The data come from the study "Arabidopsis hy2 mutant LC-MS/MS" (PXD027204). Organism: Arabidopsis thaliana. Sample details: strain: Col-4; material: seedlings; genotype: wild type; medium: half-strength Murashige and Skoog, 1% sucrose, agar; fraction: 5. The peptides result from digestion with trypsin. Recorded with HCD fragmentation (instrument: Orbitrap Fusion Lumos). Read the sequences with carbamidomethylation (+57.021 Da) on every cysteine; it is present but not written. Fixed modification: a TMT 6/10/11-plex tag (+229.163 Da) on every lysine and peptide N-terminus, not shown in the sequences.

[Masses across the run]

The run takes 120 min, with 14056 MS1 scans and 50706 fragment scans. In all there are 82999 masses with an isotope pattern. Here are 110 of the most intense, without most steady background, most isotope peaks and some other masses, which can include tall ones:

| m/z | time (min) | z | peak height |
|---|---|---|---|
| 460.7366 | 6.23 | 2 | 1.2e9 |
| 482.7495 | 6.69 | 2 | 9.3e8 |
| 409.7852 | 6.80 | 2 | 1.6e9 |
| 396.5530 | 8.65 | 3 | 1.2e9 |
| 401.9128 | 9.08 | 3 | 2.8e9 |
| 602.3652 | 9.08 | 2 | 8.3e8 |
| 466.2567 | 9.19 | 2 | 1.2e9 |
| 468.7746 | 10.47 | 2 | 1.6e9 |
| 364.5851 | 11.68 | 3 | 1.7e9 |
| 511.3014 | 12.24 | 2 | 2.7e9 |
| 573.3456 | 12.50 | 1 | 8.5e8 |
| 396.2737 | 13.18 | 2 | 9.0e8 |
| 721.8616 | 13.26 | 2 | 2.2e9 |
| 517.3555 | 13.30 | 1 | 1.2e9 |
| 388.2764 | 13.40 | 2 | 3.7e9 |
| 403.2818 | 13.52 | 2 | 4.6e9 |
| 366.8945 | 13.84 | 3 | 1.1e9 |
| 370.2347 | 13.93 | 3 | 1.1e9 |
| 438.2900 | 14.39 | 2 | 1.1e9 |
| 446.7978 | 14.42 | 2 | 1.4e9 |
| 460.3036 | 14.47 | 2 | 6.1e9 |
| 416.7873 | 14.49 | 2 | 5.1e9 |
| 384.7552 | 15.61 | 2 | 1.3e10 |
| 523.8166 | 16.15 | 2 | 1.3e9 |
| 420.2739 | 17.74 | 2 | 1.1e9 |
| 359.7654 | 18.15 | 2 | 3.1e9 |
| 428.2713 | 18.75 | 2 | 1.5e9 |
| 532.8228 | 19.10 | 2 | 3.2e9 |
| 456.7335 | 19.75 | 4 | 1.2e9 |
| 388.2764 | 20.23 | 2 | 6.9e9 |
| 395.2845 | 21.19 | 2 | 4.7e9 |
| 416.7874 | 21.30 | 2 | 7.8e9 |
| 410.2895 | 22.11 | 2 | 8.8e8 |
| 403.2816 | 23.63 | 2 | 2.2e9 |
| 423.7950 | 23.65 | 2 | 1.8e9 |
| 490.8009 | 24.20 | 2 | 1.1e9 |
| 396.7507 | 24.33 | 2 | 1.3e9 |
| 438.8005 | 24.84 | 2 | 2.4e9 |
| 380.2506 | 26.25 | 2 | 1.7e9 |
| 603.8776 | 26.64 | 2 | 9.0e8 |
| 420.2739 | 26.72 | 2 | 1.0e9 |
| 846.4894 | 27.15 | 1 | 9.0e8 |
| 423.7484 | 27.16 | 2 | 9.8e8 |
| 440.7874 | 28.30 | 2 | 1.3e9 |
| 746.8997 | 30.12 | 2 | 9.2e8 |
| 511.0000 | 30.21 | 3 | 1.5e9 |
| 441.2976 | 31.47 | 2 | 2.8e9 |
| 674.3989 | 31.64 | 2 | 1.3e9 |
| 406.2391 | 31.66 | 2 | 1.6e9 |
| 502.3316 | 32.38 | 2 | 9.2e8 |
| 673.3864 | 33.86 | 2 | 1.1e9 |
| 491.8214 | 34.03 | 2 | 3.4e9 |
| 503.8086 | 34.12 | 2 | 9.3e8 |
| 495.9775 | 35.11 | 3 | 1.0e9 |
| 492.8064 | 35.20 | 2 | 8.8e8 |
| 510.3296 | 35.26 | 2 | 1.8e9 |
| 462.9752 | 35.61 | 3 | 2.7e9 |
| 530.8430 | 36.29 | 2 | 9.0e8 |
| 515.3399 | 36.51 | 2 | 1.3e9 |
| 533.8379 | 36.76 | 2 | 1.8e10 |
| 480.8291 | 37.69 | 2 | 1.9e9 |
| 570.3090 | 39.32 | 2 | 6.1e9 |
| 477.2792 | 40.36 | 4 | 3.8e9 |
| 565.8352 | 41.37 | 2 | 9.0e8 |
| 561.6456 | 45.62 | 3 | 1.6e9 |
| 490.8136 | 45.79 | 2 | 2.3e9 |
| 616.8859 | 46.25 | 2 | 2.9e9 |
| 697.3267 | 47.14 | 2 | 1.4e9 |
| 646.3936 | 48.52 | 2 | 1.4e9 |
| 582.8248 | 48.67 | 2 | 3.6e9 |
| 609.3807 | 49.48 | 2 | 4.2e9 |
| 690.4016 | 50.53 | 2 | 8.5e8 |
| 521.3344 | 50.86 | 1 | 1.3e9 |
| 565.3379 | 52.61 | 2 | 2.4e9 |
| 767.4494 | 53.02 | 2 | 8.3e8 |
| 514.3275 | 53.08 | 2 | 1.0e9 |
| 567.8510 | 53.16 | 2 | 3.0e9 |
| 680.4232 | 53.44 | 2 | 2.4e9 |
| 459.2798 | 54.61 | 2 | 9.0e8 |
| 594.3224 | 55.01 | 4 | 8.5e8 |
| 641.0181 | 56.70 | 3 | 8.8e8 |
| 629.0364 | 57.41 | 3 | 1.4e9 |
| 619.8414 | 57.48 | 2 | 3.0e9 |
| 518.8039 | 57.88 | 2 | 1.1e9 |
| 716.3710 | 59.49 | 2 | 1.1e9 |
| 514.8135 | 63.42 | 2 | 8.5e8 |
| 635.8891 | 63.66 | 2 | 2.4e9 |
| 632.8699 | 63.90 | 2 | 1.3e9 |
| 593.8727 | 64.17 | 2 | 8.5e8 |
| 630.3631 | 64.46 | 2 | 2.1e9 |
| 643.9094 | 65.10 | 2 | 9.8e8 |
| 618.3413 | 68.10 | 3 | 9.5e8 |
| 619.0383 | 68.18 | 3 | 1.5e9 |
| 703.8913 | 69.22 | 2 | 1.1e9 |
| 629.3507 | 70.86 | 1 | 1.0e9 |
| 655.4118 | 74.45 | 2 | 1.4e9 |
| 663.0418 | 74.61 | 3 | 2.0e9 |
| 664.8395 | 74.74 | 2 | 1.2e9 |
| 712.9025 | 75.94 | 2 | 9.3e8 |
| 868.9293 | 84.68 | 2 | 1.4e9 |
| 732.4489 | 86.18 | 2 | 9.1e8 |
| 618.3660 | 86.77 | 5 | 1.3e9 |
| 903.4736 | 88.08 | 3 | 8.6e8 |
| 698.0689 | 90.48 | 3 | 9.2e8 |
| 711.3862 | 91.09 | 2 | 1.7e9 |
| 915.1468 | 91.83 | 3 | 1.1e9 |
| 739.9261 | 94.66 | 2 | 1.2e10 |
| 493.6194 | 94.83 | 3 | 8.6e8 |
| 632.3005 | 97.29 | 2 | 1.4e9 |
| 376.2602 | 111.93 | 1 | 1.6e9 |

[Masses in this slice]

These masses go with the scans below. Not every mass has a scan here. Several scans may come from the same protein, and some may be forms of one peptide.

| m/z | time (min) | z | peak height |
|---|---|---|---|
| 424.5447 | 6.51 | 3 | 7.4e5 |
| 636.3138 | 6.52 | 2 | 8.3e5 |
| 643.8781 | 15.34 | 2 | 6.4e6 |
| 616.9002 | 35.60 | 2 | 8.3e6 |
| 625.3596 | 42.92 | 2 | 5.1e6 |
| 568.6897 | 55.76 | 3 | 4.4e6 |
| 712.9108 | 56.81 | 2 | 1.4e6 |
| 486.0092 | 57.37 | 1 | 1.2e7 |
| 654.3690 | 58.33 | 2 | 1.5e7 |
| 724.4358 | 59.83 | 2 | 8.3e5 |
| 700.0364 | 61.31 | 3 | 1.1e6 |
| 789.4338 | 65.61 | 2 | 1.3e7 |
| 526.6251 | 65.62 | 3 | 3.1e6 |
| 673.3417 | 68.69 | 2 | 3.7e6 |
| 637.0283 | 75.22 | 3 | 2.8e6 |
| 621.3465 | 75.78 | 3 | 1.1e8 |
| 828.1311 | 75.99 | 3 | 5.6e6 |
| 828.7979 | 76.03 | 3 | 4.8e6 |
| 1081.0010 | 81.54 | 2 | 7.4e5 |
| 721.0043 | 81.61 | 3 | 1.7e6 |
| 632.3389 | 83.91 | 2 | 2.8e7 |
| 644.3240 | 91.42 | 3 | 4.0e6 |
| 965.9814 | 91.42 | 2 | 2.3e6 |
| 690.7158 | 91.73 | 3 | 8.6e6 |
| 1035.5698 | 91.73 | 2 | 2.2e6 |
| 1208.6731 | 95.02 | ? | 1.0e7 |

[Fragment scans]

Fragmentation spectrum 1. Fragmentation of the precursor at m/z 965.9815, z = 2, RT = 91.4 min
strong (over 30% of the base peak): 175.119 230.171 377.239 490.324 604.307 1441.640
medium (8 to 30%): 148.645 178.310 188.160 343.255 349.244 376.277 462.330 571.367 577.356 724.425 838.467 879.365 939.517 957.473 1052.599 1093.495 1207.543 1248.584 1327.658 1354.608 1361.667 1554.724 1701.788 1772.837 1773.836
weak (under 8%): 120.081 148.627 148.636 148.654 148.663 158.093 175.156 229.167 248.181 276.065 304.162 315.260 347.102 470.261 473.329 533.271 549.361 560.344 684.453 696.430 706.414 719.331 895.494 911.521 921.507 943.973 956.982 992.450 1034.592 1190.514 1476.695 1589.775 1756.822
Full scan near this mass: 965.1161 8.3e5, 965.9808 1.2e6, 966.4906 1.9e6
Interpreted peaks:
m/z 175.119: y_1 +R
m/z 304.162: y_2 +E
m/z 533.271: y_4 +TQ
m/z 604.307: y_5 +A
m/z 719.331: y_6 +D
m/z 879.365: y_7 +C
m/z 992.450: y_8 +I
m/z 1093.495: y_9 +T
m/z 1207.543: y_10 +N
m/z 1354.608: y_11 +F
m/z 1441.640: y_12 +S
m/z 1554.724: y_13 +I
m/z 377.239: b_1 +F
m/z 490.324: b_2 +I
m/z 577.356: b_3 +S
m/z 724.425: b_4 +F
m/z 838.467: b_5 +N
m/z 939.517: b_6 +T
m/z 1052.599: b_7 +I
m/z 1327.658: b_9 +CD
m/z 158.093: y_1-NH3
m/z 1190.514: y_10-NH3
m/z 706.414: b_4-H2O
m/z 921.507: b_6-H2O
m/z 1034.592: b_7-H2O
m/z 349.244: a_1
m/z 462.330: a_2
m/z 549.361: a_3
m/z 696.430: a_4
m/z 911.521: a_6
m/z 956.982: parent-H2O²⁺
m/z 957.473: parent-NH3²⁺
m/z 276.065: internal-CD
m/z 347.102: internal-CDA
m/z 120.081: F immonium
m/z 230.171: whole tag
Peptide matches:
* FISFNTICDATQER [99%]

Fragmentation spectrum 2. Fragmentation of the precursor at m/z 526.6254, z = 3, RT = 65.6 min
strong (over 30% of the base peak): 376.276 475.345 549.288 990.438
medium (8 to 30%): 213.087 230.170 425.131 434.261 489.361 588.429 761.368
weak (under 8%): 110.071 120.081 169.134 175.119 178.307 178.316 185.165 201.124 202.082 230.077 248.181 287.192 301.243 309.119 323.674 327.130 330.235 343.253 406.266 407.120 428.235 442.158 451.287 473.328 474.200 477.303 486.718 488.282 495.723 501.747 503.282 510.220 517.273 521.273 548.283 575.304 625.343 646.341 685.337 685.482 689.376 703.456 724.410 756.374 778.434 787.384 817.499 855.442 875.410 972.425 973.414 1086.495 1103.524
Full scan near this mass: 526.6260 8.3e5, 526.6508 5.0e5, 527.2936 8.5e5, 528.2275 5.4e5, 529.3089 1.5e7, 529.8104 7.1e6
Interpreted peaks:
m/z 376.276: y_1 +K
m/z 475.345: y_2 +V
m/z 588.429: y_3 +L
m/z 703.456: y_4 +D
m/z 817.499: y_5 +N
m/z 287.192: b_1 +G
m/z 434.261: b_2 +F
m/z 549.288: b_3 +D
m/z 646.341: b_4 +P
m/z 761.368: b_5 +D
m/z 875.410: b_6 +N
m/z 990.438: b_7 +D
m/z 1103.524: b_8 +L
m/z 972.425: b_7-H2O
m/z 973.414: b_7-NH3
m/z 1086.495: b_8-NH3
m/z 406.266: a_2
m/z 202.082: internal-DN-CO
m/z 213.087: internal-DP
m/z 230.077: internal-DN
m/z 327.130: internal-PDN
m/z 442.158: internal-DPDN
m/z 120.081: F immonium
m/z 230.170: whole tag
Peptide matches:
* GFDPDNDLVK [99%]

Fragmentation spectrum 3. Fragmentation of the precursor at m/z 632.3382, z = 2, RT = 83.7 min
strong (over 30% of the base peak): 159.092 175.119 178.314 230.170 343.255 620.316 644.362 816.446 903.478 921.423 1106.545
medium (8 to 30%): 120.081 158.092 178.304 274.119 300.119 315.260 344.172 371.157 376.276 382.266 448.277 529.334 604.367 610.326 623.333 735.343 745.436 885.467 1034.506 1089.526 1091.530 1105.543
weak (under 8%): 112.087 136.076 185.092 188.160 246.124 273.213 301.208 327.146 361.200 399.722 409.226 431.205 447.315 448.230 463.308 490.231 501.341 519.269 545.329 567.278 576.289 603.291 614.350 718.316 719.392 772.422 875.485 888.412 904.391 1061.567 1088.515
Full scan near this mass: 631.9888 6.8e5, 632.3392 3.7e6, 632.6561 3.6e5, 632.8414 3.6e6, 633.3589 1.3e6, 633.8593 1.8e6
Interpreted peaks:
m/z 175.119: y_1 +R
m/z 361.200: y_2 +W
m/z 448.230: y_3 +S
m/z 519.269: y_4 +A
m/z 620.316: y_5 +T
m/z 735.343: y_6 +D
m/z 921.423: y_7 +W
m/z 343.255: b_1 +L
m/z 529.334: b_2 +W
m/z 644.362: b_3 +D
m/z 816.446: b_5 +TA
m/z 903.478: b_6 +S
m/z 158.092: y_1-NH3
m/z 344.172: y_2-NH3
m/z 431.205: y_3-NH3
m/z 603.291: y_5-NH3
m/z 718.316: y_6-NH3
m/z 904.391: y_7-NH3
m/z 885.467: b_6-H2O
m/z 315.260: a_1
m/z 501.341: a_2
m/z 875.485: a_6
m/z 623.333: parent-H2O²⁺
m/z 246.124: internal-SW-CO
m/z 274.119: internal-SW
m/z 112.087: R-NH3 immonium
m/z 159.092: W immonium
m/z 230.170: whole tag
Peptide matches:
* LWDTASWR [99%]

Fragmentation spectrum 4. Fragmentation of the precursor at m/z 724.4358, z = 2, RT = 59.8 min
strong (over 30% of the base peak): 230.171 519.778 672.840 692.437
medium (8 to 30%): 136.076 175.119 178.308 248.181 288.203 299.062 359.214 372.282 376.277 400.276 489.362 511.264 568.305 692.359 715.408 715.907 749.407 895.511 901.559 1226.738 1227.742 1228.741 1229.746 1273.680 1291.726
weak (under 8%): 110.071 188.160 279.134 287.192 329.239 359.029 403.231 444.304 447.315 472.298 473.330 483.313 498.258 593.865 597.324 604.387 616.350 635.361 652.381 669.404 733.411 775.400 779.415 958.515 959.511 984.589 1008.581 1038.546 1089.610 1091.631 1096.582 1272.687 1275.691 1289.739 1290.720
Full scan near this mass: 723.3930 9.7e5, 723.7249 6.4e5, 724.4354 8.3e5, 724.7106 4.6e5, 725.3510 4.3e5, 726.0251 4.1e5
Interpreted peaks:
m/z 376.277: y_1 +K
m/z 489.362: y_2 +L
m/z 604.387: y_3 +D
m/z 901.559: y_6 +PTV
m/z 287.192: b_1 +G
m/z 400.276: b_2 +I
m/z 959.511: b_7
m/z 483.313: b_3-CH4SO
m/z 895.511: b_7-CH4SO
m/z 372.282: a_2
m/z 692.437: parent-CH4SO²⁺
m/z 230.171: whole tag
Peptide matches:
* GIM(+15.99)PTVDLK [90%]

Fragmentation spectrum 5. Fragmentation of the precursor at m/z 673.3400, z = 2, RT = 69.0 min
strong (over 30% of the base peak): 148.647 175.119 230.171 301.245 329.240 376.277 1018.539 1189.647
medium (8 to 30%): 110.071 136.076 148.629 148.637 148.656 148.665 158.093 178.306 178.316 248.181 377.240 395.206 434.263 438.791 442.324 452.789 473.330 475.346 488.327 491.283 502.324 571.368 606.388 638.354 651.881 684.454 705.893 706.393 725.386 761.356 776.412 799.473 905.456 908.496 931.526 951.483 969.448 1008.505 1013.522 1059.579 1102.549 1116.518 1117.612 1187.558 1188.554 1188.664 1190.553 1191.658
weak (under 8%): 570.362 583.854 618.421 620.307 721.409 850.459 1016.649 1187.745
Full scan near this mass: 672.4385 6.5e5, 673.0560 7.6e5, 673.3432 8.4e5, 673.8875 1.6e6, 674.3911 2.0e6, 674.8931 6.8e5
Interpreted peaks:
m/z 175.119: y_1 +R
m/z 395.206: y_3 +GY
m/z 969.448: y_9
m/z 377.240: b_1 +F
m/z 434.263: b_2 +G
m/z 491.283: b_3 +G
m/z 638.354: b_4 +F
m/z 725.386: b_5 +S
m/z 951.483: b_7 +PE
m/z 1008.505: b_8 +G
m/z 158.093: y_1-NH3
m/z 136.076: Y immonium
m/z 230.171: whole tag
Peptide matches:
* FGGFSPEGYR [99%]
Probably co-isolated: VLEIGCGTLR/2 at m/z 673.89, with b_2 442.324, b_3 571.368, b_4 684.454, y_7 776.412, y_8 905.456, y_9 1018.539, b_8 1059.579

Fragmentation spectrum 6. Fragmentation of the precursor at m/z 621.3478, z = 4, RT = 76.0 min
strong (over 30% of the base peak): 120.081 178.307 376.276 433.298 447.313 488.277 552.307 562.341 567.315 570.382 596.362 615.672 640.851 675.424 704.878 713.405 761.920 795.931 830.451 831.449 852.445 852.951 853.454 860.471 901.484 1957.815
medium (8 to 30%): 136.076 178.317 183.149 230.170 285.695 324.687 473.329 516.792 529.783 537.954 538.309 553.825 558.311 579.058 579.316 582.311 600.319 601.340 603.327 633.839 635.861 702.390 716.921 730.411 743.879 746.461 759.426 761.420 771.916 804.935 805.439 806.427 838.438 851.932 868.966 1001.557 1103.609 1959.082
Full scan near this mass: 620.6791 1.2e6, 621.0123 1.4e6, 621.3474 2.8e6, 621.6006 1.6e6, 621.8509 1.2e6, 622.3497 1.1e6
Interpreted peaks:
m/z 376.276: y_1 +K
m/z 447.313: y_2 +A
m/z 562.341: y_3 +D
m/z 675.424: y_4 +L
m/z 746.461: y_5 +A
m/z 713.405: y_15³⁺
m/z 516.792: b_5²⁺
m/z 567.315: b_6²⁺ +T
m/z 640.851: b_7²⁺ +F
m/z 704.878: b_8²⁺ +Q
m/z 761.420: b_9²⁺ +L
m/z 804.935: b_10²⁺ +S
m/z 868.966: b_11²⁺ +Q
m/z 558.311: b_6-H2O²⁺
m/z 795.931: b_10-H2O²⁺
m/z 120.081: F immonium
m/z 230.170: whole tag
m/z 761.920: b_9²⁺ isotope
m/z 805.439: b_10²⁺ isotope
Peptide matches:
* DKDSQTFQLSQALDAK [99%]
Probably co-isolated: DPGTIFVAGATGQAGIR/3 at m/z 620.68, with b_4 600.319, y_6 601.340, y_7 702.390, y_9 830.451, b_6 860.471, y_10 901.484

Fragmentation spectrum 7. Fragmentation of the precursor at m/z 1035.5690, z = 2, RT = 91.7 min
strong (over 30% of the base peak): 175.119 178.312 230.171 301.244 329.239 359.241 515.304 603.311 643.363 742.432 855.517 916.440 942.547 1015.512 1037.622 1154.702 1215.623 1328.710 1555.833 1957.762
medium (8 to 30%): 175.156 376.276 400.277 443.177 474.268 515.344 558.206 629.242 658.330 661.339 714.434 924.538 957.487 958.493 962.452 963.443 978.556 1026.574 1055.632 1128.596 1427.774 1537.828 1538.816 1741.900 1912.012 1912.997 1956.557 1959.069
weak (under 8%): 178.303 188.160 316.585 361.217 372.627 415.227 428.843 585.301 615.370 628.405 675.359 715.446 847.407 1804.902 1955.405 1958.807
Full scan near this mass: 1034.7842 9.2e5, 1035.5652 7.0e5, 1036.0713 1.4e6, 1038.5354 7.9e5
Interpreted peaks:
m/z 175.119: y_1 +R
m/z 359.241: y_3 +AI
m/z 474.268: y_4 +D
m/z 603.311: y_5 +E
m/z 916.440: y_8 +PTD
m/z 1015.512: y_9 +V
m/z 1128.596: y_10 +I
m/z 1215.623: y_11 +S
m/z 1328.710: y_12 +L
m/z 1427.774: y_13 +V
m/z 1555.833: y_14 +Q
m/z 1741.900: y_16 +AD
m/z 329.239: b_1 +V
m/z 400.277: b_2 +A
m/z 515.304: b_3 +D
m/z 643.363: b_4 +Q
m/z 742.432: b_5 +V
m/z 855.517: b_6 +L
m/z 942.547: b_7 +S
m/z 1055.632: b_8 +I
m/z 1154.702: b_9 +V
m/z 585.301: y_5-H2O
m/z 1537.828: y_14-H2O
m/z 1538.816: y_14-NH3
m/z 924.538: b_7-H2O
m/z 1037.622: b_8-H2O
m/z 301.244: a_1
m/z 615.370: a_4
m/z 714.434: a_5
m/z 1026.574: parent-H2O²⁺
m/z 443.177: internal-PTDE
m/z 558.206: internal-PTDED
m/z 629.242: internal-PTDEDA
m/z 230.171: whole tag
Peptide matches:
* VADQVLSIVPTDEDAIR [99%]

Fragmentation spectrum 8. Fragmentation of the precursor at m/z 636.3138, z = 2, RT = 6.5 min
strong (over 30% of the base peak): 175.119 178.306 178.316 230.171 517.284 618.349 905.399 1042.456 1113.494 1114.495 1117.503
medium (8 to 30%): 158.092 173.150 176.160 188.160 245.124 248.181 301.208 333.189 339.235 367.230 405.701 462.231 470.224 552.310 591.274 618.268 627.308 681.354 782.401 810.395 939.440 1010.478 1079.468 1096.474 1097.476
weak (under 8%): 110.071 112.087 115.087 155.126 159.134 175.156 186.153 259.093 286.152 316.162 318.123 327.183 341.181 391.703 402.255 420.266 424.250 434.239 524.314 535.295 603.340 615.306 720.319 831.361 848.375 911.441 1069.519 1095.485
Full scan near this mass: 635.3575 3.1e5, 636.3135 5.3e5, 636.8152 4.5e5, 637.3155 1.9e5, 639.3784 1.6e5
Interpreted peaks:
m/z 175.119: y_1 +R
m/z 333.189: y_3 +AS
m/z 462.231: y_4 +E
m/z 591.274: y_5 +E
m/z 720.319: y_6 +E
m/z 848.375: y_7 +Q
m/z 905.399: y_8 +G
m/z 367.230: b_1 +H
m/z 424.250: b_2 +G
m/z 552.310: b_3 +Q
m/z 681.354: b_4 +E
m/z 341.181: b_4²⁺
m/z 810.395: b_5 +E
m/z 405.701: b_5²⁺
m/z 939.440: b_6 +E
m/z 470.224: b_6²⁺
m/z 1010.478: b_7 +A
m/z 158.092: y_1-NH3
m/z 245.124: y_2-NH3
m/z 316.162: y_3-NH3
m/z 339.235: a_1
m/z 524.314: a_3
m/z 782.401: a_5
m/z 911.441: a_6
m/z 627.308: parent-H2O²⁺
m/z 110.071: H immonium
m/z 112.087: R-NH3 immonium
m/z 230.171: whole tag
Peptide matches:
* HGQEEEASR [99%]

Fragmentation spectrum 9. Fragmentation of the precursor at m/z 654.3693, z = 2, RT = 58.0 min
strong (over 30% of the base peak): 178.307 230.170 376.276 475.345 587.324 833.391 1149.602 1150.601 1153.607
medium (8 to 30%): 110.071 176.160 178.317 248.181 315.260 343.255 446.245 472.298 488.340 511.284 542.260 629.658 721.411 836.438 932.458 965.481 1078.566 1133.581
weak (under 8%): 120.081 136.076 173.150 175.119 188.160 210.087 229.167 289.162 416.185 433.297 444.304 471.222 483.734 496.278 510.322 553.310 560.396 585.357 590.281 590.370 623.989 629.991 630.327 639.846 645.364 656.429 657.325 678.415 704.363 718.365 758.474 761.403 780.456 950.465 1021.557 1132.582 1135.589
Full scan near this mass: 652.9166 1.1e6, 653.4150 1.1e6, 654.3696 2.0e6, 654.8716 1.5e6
Interpreted peaks:
m/z 376.276: y_1 +K
m/z 475.345: y_2 +V
m/z 590.370: y_3 +D
m/z 721.411: y_4 +M
m/z 836.438: y_5 +D
m/z 965.481: y_6 +E
m/z 343.255: b_1 +L
m/z 472.298: b_2 +E
m/z 587.324: b_3 +D
m/z 718.365: b_4 +M
m/z 833.391: b_5 +D
m/z 932.458: b_6 +V
m/z 315.260: a_1
m/z 444.304: a_2
m/z 645.364: parent-H2O²⁺
m/z 230.170: whole tag
Peptide matches:
* LEDMDVK [99%]

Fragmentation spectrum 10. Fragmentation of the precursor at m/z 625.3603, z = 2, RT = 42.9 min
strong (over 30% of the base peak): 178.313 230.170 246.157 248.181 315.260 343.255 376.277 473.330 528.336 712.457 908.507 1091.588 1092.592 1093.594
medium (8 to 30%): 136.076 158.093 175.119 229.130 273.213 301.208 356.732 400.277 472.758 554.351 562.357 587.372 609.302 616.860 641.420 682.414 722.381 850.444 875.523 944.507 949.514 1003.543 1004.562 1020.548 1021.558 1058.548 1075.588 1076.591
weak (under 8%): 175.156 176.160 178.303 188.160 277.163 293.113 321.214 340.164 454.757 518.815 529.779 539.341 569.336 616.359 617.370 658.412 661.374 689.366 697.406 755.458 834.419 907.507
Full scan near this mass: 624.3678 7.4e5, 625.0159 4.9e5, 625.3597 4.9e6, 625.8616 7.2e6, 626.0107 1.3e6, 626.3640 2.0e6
Interpreted peaks:
m/z 175.119: y_1 +R
m/z 246.157: y_2 +A
m/z 609.302: y_5 +AYE
m/z 722.381: y_6 +I
m/z 850.444: y_7 +Q
m/z 949.514: y_8 +V
m/z 301.208: b_1 +A
m/z 400.277: b_2 +V
m/z 528.336: b_3 +Q
m/z 641.420: b_4 +I
m/z 712.457: b_5 +A
m/z 875.523: b_6 +Y
m/z 1004.562: b_7 +E
m/z 158.093: y_1-NH3
m/z 229.130: y_2-NH3
m/z 273.213: a_1
m/z 616.359: parent-H2O²⁺
m/z 136.076: Y immonium
m/z 230.170: whole tag
Peptide matches:
* AVQIAYEAR [99%]

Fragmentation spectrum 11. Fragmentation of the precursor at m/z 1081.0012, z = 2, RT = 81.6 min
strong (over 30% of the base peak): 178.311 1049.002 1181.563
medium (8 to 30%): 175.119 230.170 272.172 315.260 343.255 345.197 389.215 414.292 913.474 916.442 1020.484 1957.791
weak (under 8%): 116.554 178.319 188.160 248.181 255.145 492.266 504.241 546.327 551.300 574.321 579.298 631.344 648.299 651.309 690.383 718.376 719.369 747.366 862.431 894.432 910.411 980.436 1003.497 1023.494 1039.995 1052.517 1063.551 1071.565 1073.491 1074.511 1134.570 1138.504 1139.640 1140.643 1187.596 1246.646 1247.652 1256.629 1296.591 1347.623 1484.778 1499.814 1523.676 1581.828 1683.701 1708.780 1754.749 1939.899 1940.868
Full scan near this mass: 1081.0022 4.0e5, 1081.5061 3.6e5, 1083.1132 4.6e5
Interpreted peaks:
m/z 175.119: y_1 +R
m/z 389.215: y_3 +VD
m/z 504.241: y_4 +D
m/z 651.309: y_5 +F
m/z 910.411: y_7 +CV
m/z 1023.494: y_8 +I
m/z 1181.563: y_10 +GT
m/z 1296.591: y_11 +D
m/z 343.255: b_1 +L
m/z 414.292: b_2 +A
m/z 574.321: b_3 +C
m/z 631.344: b_4 +G
m/z 718.376: b_5 +S
m/z 980.436: b_7 +M(+15.99)D
m/z 1138.504: b_9 +GT
m/z 1523.676: y_14-CH4SO
m/z 1683.701: y_15-CH4SO
m/z 1754.749: y_16-CH4SO
m/z 916.442: b_7-CH4SO
m/z 1074.511: b_9-CH4SO
m/z 1187.596: b_10-CH4SO
m/z 1347.623: b_11-CH4SO
m/z 1708.780: b_14-CH4SO
m/z 315.260: a_1
m/z 546.327: a_3
m/z 690.383: a_5
m/z 1049.002: parent-CH4SO²⁺
m/z 230.170: whole tag
Peptide matches:
* LACGSM(+15.99)DGTICVFDVDR [99%]

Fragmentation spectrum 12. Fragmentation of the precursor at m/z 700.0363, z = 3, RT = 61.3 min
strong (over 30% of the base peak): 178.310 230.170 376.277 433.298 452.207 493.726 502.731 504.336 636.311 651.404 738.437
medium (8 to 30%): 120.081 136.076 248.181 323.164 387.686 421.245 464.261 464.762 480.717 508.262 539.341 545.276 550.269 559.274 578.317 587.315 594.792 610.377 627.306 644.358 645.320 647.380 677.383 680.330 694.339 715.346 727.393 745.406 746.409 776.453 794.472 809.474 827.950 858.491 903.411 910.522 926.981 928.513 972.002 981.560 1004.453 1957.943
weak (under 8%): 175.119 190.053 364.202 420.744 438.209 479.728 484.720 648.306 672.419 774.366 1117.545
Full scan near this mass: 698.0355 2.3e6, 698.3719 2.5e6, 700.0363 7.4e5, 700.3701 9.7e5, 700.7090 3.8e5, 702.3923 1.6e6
Interpreted peaks:
m/z 376.277: y_1 +K
m/z 433.298: y_2 +G
m/z 504.336: y_3 +A
m/z 651.404: y_4 +F
m/z 738.437: y_5 +S
m/z 809.474: y_6 +A
m/z 910.522: y_7 +T
m/z 981.560: y_8 +A
m/z 727.393: y_12²⁺
m/z 508.262: b_2 +YN(+0.98)
m/z 645.320: b_3 +H
m/z 323.164: b_3²⁺
m/z 774.366: b_4 +E
m/z 387.686: b_4²⁺
m/z 903.411: b_5 +E
m/z 452.207: b_5²⁺
m/z 1004.453: b_6 +T
m/z 502.731: b_6²⁺
m/z 1117.545: b_7 +I
m/z 559.274: b_7²⁺
m/z 594.792: b_8²⁺ +A
m/z 627.306: b_3-H2O
m/z 493.726: b_6-H2O²⁺
m/z 550.269: b_7-H2O²⁺
m/z 636.311: b_9-H2O²⁺
m/z 715.346: b_11-H2O²⁺
m/z 120.081: F immonium
m/z 136.076: Y immonium
m/z 230.170: whole tag
Peptide matches:
* YN(+0.98)HEETIATASFAGK [98%]

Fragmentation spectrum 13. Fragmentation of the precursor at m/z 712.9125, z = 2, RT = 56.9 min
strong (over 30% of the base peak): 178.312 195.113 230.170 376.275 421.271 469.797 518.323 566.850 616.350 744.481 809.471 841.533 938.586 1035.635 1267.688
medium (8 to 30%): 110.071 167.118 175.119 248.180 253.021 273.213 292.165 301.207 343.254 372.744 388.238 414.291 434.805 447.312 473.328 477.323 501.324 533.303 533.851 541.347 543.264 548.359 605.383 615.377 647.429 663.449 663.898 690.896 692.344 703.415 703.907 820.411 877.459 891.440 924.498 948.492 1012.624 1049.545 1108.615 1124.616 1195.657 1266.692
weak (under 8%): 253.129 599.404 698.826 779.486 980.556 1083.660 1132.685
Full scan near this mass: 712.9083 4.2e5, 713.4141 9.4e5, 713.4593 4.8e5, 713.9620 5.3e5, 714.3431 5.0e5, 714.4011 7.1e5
Interpreted peaks:
m/z 376.275: y_1 +K
m/z 477.323: y_2 +T
m/z 548.359: y_3 +A
m/z 605.383: y_4 +G
m/z 809.471: y_6 +GF
m/z 924.498: y_7 +D
m/z 1124.616: y_9 +SI
m/z 301.207: b_1 +A
m/z 388.238: b_2 +S
m/z 501.324: b_3 +I
m/z 616.350: b_4 +D
m/z 877.459: b_7 +GFG
m/z 948.492: b_8 +A
m/z 1049.545: b_9 +T
m/z 273.213: a_1
m/z 473.328: a_3
m/z 703.907: parent-H2O²⁺
m/z 230.170: whole tag
Peptide matches:
* ASIDGFGATK [99%]
Probably co-isolated: FDAEQAHGANSGIHIALR/3 at m/z 712.71, with y_1 175.119, b_4 692.344, y_7 779.486, b_6 891.440, y_9 980.556, y_11 1108.615

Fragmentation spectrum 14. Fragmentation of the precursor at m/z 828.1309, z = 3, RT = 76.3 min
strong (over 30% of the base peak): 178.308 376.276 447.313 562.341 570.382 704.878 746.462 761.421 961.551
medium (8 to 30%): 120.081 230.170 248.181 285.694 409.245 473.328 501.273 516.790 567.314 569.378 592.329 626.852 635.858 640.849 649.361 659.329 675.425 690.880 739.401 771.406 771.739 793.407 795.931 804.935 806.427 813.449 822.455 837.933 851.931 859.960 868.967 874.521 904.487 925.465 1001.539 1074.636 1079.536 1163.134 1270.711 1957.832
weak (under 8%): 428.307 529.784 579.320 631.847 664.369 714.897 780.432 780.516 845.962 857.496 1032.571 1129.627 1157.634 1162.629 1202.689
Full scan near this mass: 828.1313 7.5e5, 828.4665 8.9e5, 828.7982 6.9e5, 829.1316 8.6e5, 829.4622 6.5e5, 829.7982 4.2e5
Same neutral mass as scan 6, at another charge and at about the same time. Recurring here: scan 6's b_9²⁺, b_10²⁺, b_11²⁺, y_1, y_2, y_3, y_4 and y_5.
Interpreted peaks:
m/z 376.276: y_1 +K
m/z 447.313: y_2 +A
m/z 562.341: y_3 +D
m/z 675.425: y_4 +L
m/z 746.462: y_5 +A
m/z 874.521: y_6 +Q
m/z 961.551: y_7 +S
m/z 1074.636: y_8 +L
m/z 1202.689: y_9 +Q
m/z 409.245: b_3²⁺ +DKD
m/z 1032.571: b_5 +SQ
m/z 516.790: b_5²⁺
m/z 567.314: b_6²⁺ +T
m/z 640.849: b_7²⁺ +F
m/z 704.878: b_8²⁺ +Q
m/z 761.421: b_9²⁺ +L
m/z 804.935: b_10²⁺ +S
m/z 868.967: b_11²⁺ +Q
m/z 904.487: b_12²⁺ +A
m/z 857.496: y_6-NH3
m/z 631.847: b_7-H2O²⁺
m/z 795.931: b_10-H2O²⁺
m/z 859.960: b_11-H2O²⁺
m/z 822.455: parent-NH3³⁺
m/z 120.081: F immonium
m/z 230.170: whole tag
Peptide matches:
* DKDSQTFQLSQALDAK [99%]

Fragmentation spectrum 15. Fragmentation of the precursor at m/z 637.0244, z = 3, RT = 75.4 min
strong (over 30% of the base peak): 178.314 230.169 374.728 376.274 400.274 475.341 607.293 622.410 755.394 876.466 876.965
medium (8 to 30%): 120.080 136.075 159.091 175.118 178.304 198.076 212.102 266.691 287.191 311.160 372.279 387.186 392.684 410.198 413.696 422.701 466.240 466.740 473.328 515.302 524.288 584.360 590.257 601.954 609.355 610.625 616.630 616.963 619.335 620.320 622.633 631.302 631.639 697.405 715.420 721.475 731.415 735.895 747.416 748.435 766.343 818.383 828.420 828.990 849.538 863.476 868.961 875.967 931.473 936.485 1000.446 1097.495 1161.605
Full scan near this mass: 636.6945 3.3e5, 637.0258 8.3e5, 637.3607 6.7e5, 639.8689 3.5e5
Interpreted peaks:
m/z 175.118: y_1 +R
m/z 266.691: y_2²⁺ +K
m/z 374.728: y_4²⁺ +SE
m/z 863.476: y_5 +D
m/z 755.394: y_10²⁺
m/z 287.191: b_1 +G
m/z 400.274: b_2 +I
m/z 584.360: b_4 +PS
m/z 747.416: b_5 +Y
m/z 1161.605: b_8 +WID
m/z 731.415: y_4-NH3
m/z 372.279: a_2
m/z 136.075: Y immonium
m/z 159.091: W immonium
m/z 230.169: whole tag
Peptide matches:
* GIPSYWIDSEKR [99%]
Probably co-isolated: ETM(+15.99)PNIQQVFVK/3 at m/z 636.69, with y_1 376.274, y_2 475.341, b_3 607.293, y_3 622.410, y_4 721.475, b_5 818.383, y_5 849.538, b_6 931.473

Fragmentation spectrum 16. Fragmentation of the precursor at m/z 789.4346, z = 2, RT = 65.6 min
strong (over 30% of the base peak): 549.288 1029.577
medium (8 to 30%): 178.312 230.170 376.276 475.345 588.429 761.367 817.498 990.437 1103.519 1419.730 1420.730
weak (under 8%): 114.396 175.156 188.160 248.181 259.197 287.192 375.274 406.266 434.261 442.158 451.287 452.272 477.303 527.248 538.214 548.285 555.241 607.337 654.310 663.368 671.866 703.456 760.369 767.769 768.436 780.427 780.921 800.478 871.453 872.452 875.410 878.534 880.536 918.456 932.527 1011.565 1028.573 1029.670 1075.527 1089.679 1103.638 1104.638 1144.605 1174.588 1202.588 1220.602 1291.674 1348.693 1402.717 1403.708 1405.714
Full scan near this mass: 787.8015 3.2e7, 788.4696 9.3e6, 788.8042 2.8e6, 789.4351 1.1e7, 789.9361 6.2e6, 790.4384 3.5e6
Same neutral mass as scan 2, in a different charge state and at about the same time. Recurring here: that scan's b_6, b_7, b_8, y_1, y_2, y_3, y_4 and y_5.
Interpreted peaks:
m/z 376.276: y_1 +K
m/z 475.345: y_2 +V
m/z 588.429: y_3 +L
m/z 703.456: y_4 +D
m/z 817.498: y_5 +N
m/z 932.527: y_6 +D
m/z 1029.577: y_7 +P
m/z 1144.605: y_8 +D
m/z 1291.674: y_9 +F
m/z 287.192: b_1 +G
m/z 434.261: b_2 +F
m/z 549.288: b_3 +D
m/z 761.367: b_5 +PD
m/z 875.410: b_6 +N
m/z 990.437: b_7 +D
m/z 1103.519: b_8 +L
m/z 1202.588: b_9 +V
m/z 800.478: y_5-NH3
m/z 1011.565: y_7-H2O
m/z 259.197: a_1
m/z 406.266: a_2
m/z 1075.527: a_8
m/z 1174.588: a_9
m/z 780.427: parent-H2O²⁺
m/z 780.921: parent-NH3²⁺
m/z 442.158: internal-DPDN
m/z 555.241: internal-PDNDL
m/z 654.310: internal-PDNDLV
m/z 230.170: whole tag
Peptide matches:
* GFDPDNDLVK [99%]

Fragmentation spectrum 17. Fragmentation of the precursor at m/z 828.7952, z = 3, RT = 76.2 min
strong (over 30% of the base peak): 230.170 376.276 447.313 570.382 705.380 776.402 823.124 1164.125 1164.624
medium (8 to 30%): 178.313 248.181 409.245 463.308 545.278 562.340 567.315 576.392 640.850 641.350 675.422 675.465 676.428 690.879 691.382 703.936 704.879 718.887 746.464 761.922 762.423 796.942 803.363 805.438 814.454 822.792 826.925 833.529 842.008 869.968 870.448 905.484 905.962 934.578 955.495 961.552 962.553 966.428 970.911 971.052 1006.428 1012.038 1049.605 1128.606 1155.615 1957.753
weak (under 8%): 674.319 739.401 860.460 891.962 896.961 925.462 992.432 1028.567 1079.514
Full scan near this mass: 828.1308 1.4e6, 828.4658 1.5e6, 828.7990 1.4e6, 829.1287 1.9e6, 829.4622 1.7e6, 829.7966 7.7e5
Interpreted peaks:
m/z 376.276: y_1 +K
m/z 447.313: y_2 +A
m/z 562.340: y_3 +D
m/z 675.422: y_4 +L
m/z 746.464: y_5 +A
m/z 961.552: y_7 +SQ
m/z 409.245: b_3²⁺ +DKD
m/z 567.315: b_6²⁺ +SQT
m/z 640.850: b_7²⁺ +F
m/z 860.460: b_11-H2O²⁺
m/z 822.792: parent-NH3³⁺
m/z 230.170: whole tag
m/z 641.350: b_7²⁺ isotope
m/z 676.428: y_4 isotope
m/z 823.124: parent-NH3³⁺ isotope
m/z 962.553: y_7 isotope
Peptide matches:
* DKDSQTFQ(+0.98)LSQALDAK picked at isotope +1 [80%]

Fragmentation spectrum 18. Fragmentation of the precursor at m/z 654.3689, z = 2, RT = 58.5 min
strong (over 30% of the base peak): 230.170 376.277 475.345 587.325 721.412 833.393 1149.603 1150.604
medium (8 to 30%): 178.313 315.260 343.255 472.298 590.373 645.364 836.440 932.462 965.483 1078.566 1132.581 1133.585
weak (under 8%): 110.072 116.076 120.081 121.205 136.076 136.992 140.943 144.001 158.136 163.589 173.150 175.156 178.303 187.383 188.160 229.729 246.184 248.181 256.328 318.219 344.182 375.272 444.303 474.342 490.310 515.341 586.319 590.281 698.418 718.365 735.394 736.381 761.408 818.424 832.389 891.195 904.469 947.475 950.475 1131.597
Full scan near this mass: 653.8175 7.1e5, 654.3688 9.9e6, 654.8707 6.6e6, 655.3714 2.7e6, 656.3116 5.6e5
The same precursor as scan 9. Shared peaks include scan 9's b_5, b_6, y_1, y_2, y_3, y_4, y_5 and y_6.
Interpreted peaks:
m/z 376.277: y_1 +K
m/z 475.345: y_2 +V
m/z 590.373: y_3 +D
m/z 721.412: y_4 +M
m/z 836.440: y_5 +D
m/z 965.483: y_6 +E
m/z 343.255: b_1 +L
m/z 472.298: b_2 +E
m/z 587.325: b_3 +D
m/z 718.365: b_4 +M
m/z 833.393: b_5 +D
m/z 932.462: b_6 +V
m/z 818.424: y_5-H2O
m/z 947.475: y_6-H2O
m/z 315.260: a_1
m/z 444.303: a_2
m/z 904.469: a_6
m/z 645.364: parent-H2O²⁺
m/z 230.170: whole tag
Peptide matches:
* LEDMDVK [99%]

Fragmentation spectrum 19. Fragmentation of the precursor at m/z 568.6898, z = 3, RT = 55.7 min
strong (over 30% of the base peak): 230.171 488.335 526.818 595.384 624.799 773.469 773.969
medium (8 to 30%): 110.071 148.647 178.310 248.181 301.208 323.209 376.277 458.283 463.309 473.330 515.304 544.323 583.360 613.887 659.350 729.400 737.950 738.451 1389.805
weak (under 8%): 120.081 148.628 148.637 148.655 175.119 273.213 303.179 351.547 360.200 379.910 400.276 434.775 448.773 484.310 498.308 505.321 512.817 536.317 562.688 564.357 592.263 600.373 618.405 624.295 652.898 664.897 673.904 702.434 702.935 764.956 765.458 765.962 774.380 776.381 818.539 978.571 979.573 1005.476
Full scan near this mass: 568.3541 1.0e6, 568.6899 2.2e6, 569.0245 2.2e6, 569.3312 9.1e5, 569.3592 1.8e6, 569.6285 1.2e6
Interpreted peaks:
m/z 376.277: y_1 +K
m/z 505.321: y_2 +E
m/z 618.405: y_3 +L
m/z 488.335: y_4²⁺ +K
m/z 595.384: y_6²⁺ +VD
m/z 652.898: y_7²⁺ +D
m/z 702.434: y_8²⁺ +V
m/z 301.208: b_1 +A
m/z 400.276: b_2 +V
m/z 515.304: b_3 +D
m/z 729.400: b_5 +VD
m/z 600.373: b_7²⁺ +KL
m/z 664.897: b_8²⁺ +E
m/z 273.213: a_1
m/z 562.688: parent-H2O³⁺
m/z 230.171: whole tag
m/z 702.935: y_8²⁺ isotope
Peptide matches:
* AVDVDKLEK [99%]

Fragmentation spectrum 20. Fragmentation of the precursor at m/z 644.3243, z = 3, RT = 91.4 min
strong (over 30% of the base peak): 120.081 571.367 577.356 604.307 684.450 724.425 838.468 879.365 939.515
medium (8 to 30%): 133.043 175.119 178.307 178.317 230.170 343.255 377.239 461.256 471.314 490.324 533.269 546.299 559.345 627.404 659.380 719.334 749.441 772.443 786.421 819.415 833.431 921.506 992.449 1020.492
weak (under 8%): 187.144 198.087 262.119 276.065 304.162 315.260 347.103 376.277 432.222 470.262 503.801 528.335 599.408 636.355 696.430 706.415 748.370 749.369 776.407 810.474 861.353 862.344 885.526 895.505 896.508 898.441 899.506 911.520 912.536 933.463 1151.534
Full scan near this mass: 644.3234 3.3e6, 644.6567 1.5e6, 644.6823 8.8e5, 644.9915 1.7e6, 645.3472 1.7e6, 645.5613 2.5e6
Same neutral mass as scan 1, at another charge and at about the same time. The peaks in common include scan 1's b_6, y_1, y_2, y_4, y_5, y_6, y_7 and y_8.
Interpreted peaks:
m/z 175.119: y_1 +R
m/z 304.162: y_2 +E
m/z 432.222: y_3 +Q
m/z 533.269: y_4 +T
m/z 604.307: y_5 +A
m/z 719.334: y_6 +D
m/z 879.365: y_7 +C
m/z 992.449: y_8 +I
m/z 377.239: b_1 +F
m/z 490.324: b_2 +I
m/z 577.356: b_3 +S
m/z 724.425: b_4 +F
m/z 838.468: b_5 +N
m/z 939.515: b_6 +T
m/z 861.353: y_7-H2O
m/z 862.344: y_7-NH3
m/z 559.345: b_3-H2O
m/z 706.415: b_4-H2O
m/z 921.506: b_6-H2O
m/z 696.430: a_4
m/z 810.474: a_5
m/z 911.520: a_6
m/z 262.119: internal-FN
m/z 276.065: internal-CD
m/z 347.103: internal-CDA
m/z 120.081: F immonium
m/z 133.043: C(cam) immonium
m/z 230.170: whole tag
Peptide matches:
* FISFNTICDATQER [99%]

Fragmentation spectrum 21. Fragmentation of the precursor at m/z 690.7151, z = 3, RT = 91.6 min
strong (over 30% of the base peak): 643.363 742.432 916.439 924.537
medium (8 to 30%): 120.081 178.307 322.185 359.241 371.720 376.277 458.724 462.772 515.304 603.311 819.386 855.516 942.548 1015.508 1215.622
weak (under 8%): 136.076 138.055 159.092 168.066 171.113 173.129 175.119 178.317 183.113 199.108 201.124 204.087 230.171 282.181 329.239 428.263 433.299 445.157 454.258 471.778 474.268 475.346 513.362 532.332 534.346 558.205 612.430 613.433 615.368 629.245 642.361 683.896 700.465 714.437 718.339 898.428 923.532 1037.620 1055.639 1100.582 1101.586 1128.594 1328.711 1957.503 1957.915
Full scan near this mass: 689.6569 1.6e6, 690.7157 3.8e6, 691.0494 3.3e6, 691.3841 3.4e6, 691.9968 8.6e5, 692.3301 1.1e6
Same neutral mass as scan 7, at another charge and at about the same time. The peaks in common include that scan's y_3, y_4, y_5, y_8, y_9, y_10, y_11 and y_12.
Interpreted peaks:
m/z 175.119: y_1 +R
m/z 359.241: y_3 +AI
m/z 474.268: y_4 +D
m/z 603.311: y_5 +E
m/z 718.339: y_6 +D
m/z 819.386: y_7 +T
m/z 916.439: y_8 +P
m/z 458.724: y_8²⁺
m/z 1015.508: y_9 +V
m/z 1128.594: y_10 +I
m/z 1215.622: y_11 +S
m/z 1328.711: y_12 +L
m/z 329.239: b_1 +V
m/z 515.304: b_3 +AD
m/z 643.363: b_4 +Q
m/z 742.432: b_5 +V
m/z 855.516: b_6 +L
m/z 942.548: b_7 +S
m/z 1055.639: b_8 +I
m/z 898.428: y_8-H2O
m/z 924.537: b_7-H2O
m/z 1037.620: b_8-H2O
m/z 615.368: a_4
m/z 714.437: a_5
m/z 171.113: internal-PT-CO
m/z 173.129: internal-LS-CO
m/z 183.113: internal-LS-H2O
m/z 199.108: internal-PT
m/z 201.124: internal-LS
m/z 558.205: internal-PTDED
m/z 629.245: internal-PTDEDA
m/z 230.171: whole tag
Peptide matches:
* VADQVLSIVPTDEDAIR [99%]

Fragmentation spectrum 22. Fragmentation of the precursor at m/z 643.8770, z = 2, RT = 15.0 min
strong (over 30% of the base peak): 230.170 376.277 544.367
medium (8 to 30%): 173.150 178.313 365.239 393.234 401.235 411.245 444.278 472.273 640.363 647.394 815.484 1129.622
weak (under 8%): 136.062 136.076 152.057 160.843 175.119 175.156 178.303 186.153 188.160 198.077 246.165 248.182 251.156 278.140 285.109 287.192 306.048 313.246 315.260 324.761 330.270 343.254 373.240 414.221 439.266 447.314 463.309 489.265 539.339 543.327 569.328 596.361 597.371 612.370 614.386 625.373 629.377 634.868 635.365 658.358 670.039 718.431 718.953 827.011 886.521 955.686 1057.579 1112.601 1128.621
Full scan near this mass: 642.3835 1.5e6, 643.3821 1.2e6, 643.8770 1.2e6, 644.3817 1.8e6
Interpreted peaks:
m/z 376.277: y_1 +K
m/z 463.309: y_2 +S
m/z 647.394: y_4 +PS
m/z 718.431: y_5 +A
m/z 815.484: y_6 +P
m/z 886.521: y_7 +A
m/z 287.192: b_1 +G
m/z 401.235: b_2 +N
m/z 472.273: b_3 +A
m/z 569.328: b_4 +P
m/z 640.363: b_5 +A
m/z 629.377: y_4-H2O
m/z 373.240: a_2
m/z 444.278: a_3
m/z 612.370: a_5
m/z 634.868: parent-H2O²⁺
m/z 635.365: parent-NH3²⁺
m/z 230.170: whole tag
Peptide matches:
* GNAPAPSSK [99%]

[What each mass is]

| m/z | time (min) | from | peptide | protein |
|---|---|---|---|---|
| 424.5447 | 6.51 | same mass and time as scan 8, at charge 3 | HGQEEEASR | Signal recognition particle subunit SRP72 (Q9FXD4) |
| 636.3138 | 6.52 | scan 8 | HGQEEEASR | Signal recognition particle subunit SRP72 (Q9FXD4) |
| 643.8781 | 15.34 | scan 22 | GNAPAPSSK | Signal recognition particle subunit SRP72 (Q9FXD4) |
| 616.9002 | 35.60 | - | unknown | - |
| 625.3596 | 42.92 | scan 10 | AVQIAYEAR | ISPH |
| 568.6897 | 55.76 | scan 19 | AVDVDKLEK | Signal recognition particle subunit SRP72 (Q9FXD4) |
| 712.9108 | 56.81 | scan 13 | ASIDGFGATK | hypothetical protein (A0A7G2DXA1) |
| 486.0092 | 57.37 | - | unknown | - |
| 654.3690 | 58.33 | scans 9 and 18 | LEDMDVK | ISPH |
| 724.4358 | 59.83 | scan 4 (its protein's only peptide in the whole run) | GIM(+15.99)PTVDLK | WDL5 (rests on one peptide) |
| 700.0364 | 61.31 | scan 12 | YN(+0.98)HEETIATASFAGK | ISPH |
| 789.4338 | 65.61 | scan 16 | GFDPDNDLVK | ISPH |
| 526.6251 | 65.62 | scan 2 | GFDPDNDLVK | ISPH |
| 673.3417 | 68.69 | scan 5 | FGGFSPEGYR | hypothetical protein (A0A7G2DXA1) |
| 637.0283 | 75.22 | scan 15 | GIPSYWIDSEKR | ISPH |
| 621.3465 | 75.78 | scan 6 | DKDSQTFQLSQALDAK | Signal recognition particle subunit SRP72 (Q9FXD4) |
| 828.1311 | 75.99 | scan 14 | DKDSQTFQLSQALDAK | Signal recognition particle subunit SRP72 (Q9FXD4) |
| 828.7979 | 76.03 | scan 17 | DKDSQTFQ(+0.98)LSQALDAK picked at isotope +1 (uncertain) | Signal recognition particle subunit SRP72 (Q9FXD4), if the peptide is right |
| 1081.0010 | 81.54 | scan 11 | LACGSM(+15.99)DGTICVFDVDR | VIP3 |
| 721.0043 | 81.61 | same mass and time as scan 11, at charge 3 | LACGSM(+15.99)DGTICVFDVDR | VIP3 |
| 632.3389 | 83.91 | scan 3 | LWDTASWR | VIP3 |
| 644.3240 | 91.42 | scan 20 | FISFNTICDATQER | ISPH |
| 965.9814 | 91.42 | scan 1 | FISFNTICDATQER | ISPH |
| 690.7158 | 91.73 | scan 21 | VADQVLSIVPTDEDAIR | Signal recognition particle subunit SRP72 (Q9FXD4) |
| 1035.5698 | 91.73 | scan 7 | VADQVLSIVPTDEDAIR | Signal recognition particle subunit SRP72 (Q9FXD4) |
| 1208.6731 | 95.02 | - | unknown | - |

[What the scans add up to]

- Scans 1, 2, 9, 10, 12, 15, 16, 18 and 20: 6 peptides of 4-hydroxy-3-methylbut-2-enyl diphosphate reductase, chloroplastic (ISPH, Q94B35). These scans cover residues 128-136, 160-166, 239-253, 296-305, 343-356 and 393-404 of its 466 residues.
- Scans 3 and 11: 2 peptides of WD repeat-containing protein VIP3 (VIP3, Q9SZQ5). These scans cover residues 129-136 and 173-189 of its 321 residues.
- Scans 5 and 13: 2 peptides of hypothetical protein (AT9943_LOCUS2753, A0A7G2DXA1). These scans cover residues 726-735 and 759-768 of its 889 residues.
- Scans 6, 7, 8, 14, 19, 21 and 22: 5 peptides of Signal recognition particle subunit SRP72 (At1g67680, Q9FXD4). These scans cover residues 42-58, 307-322, 485-493, 538-546 and 648-656 of its 664 residues. Scan 17 may belong here too.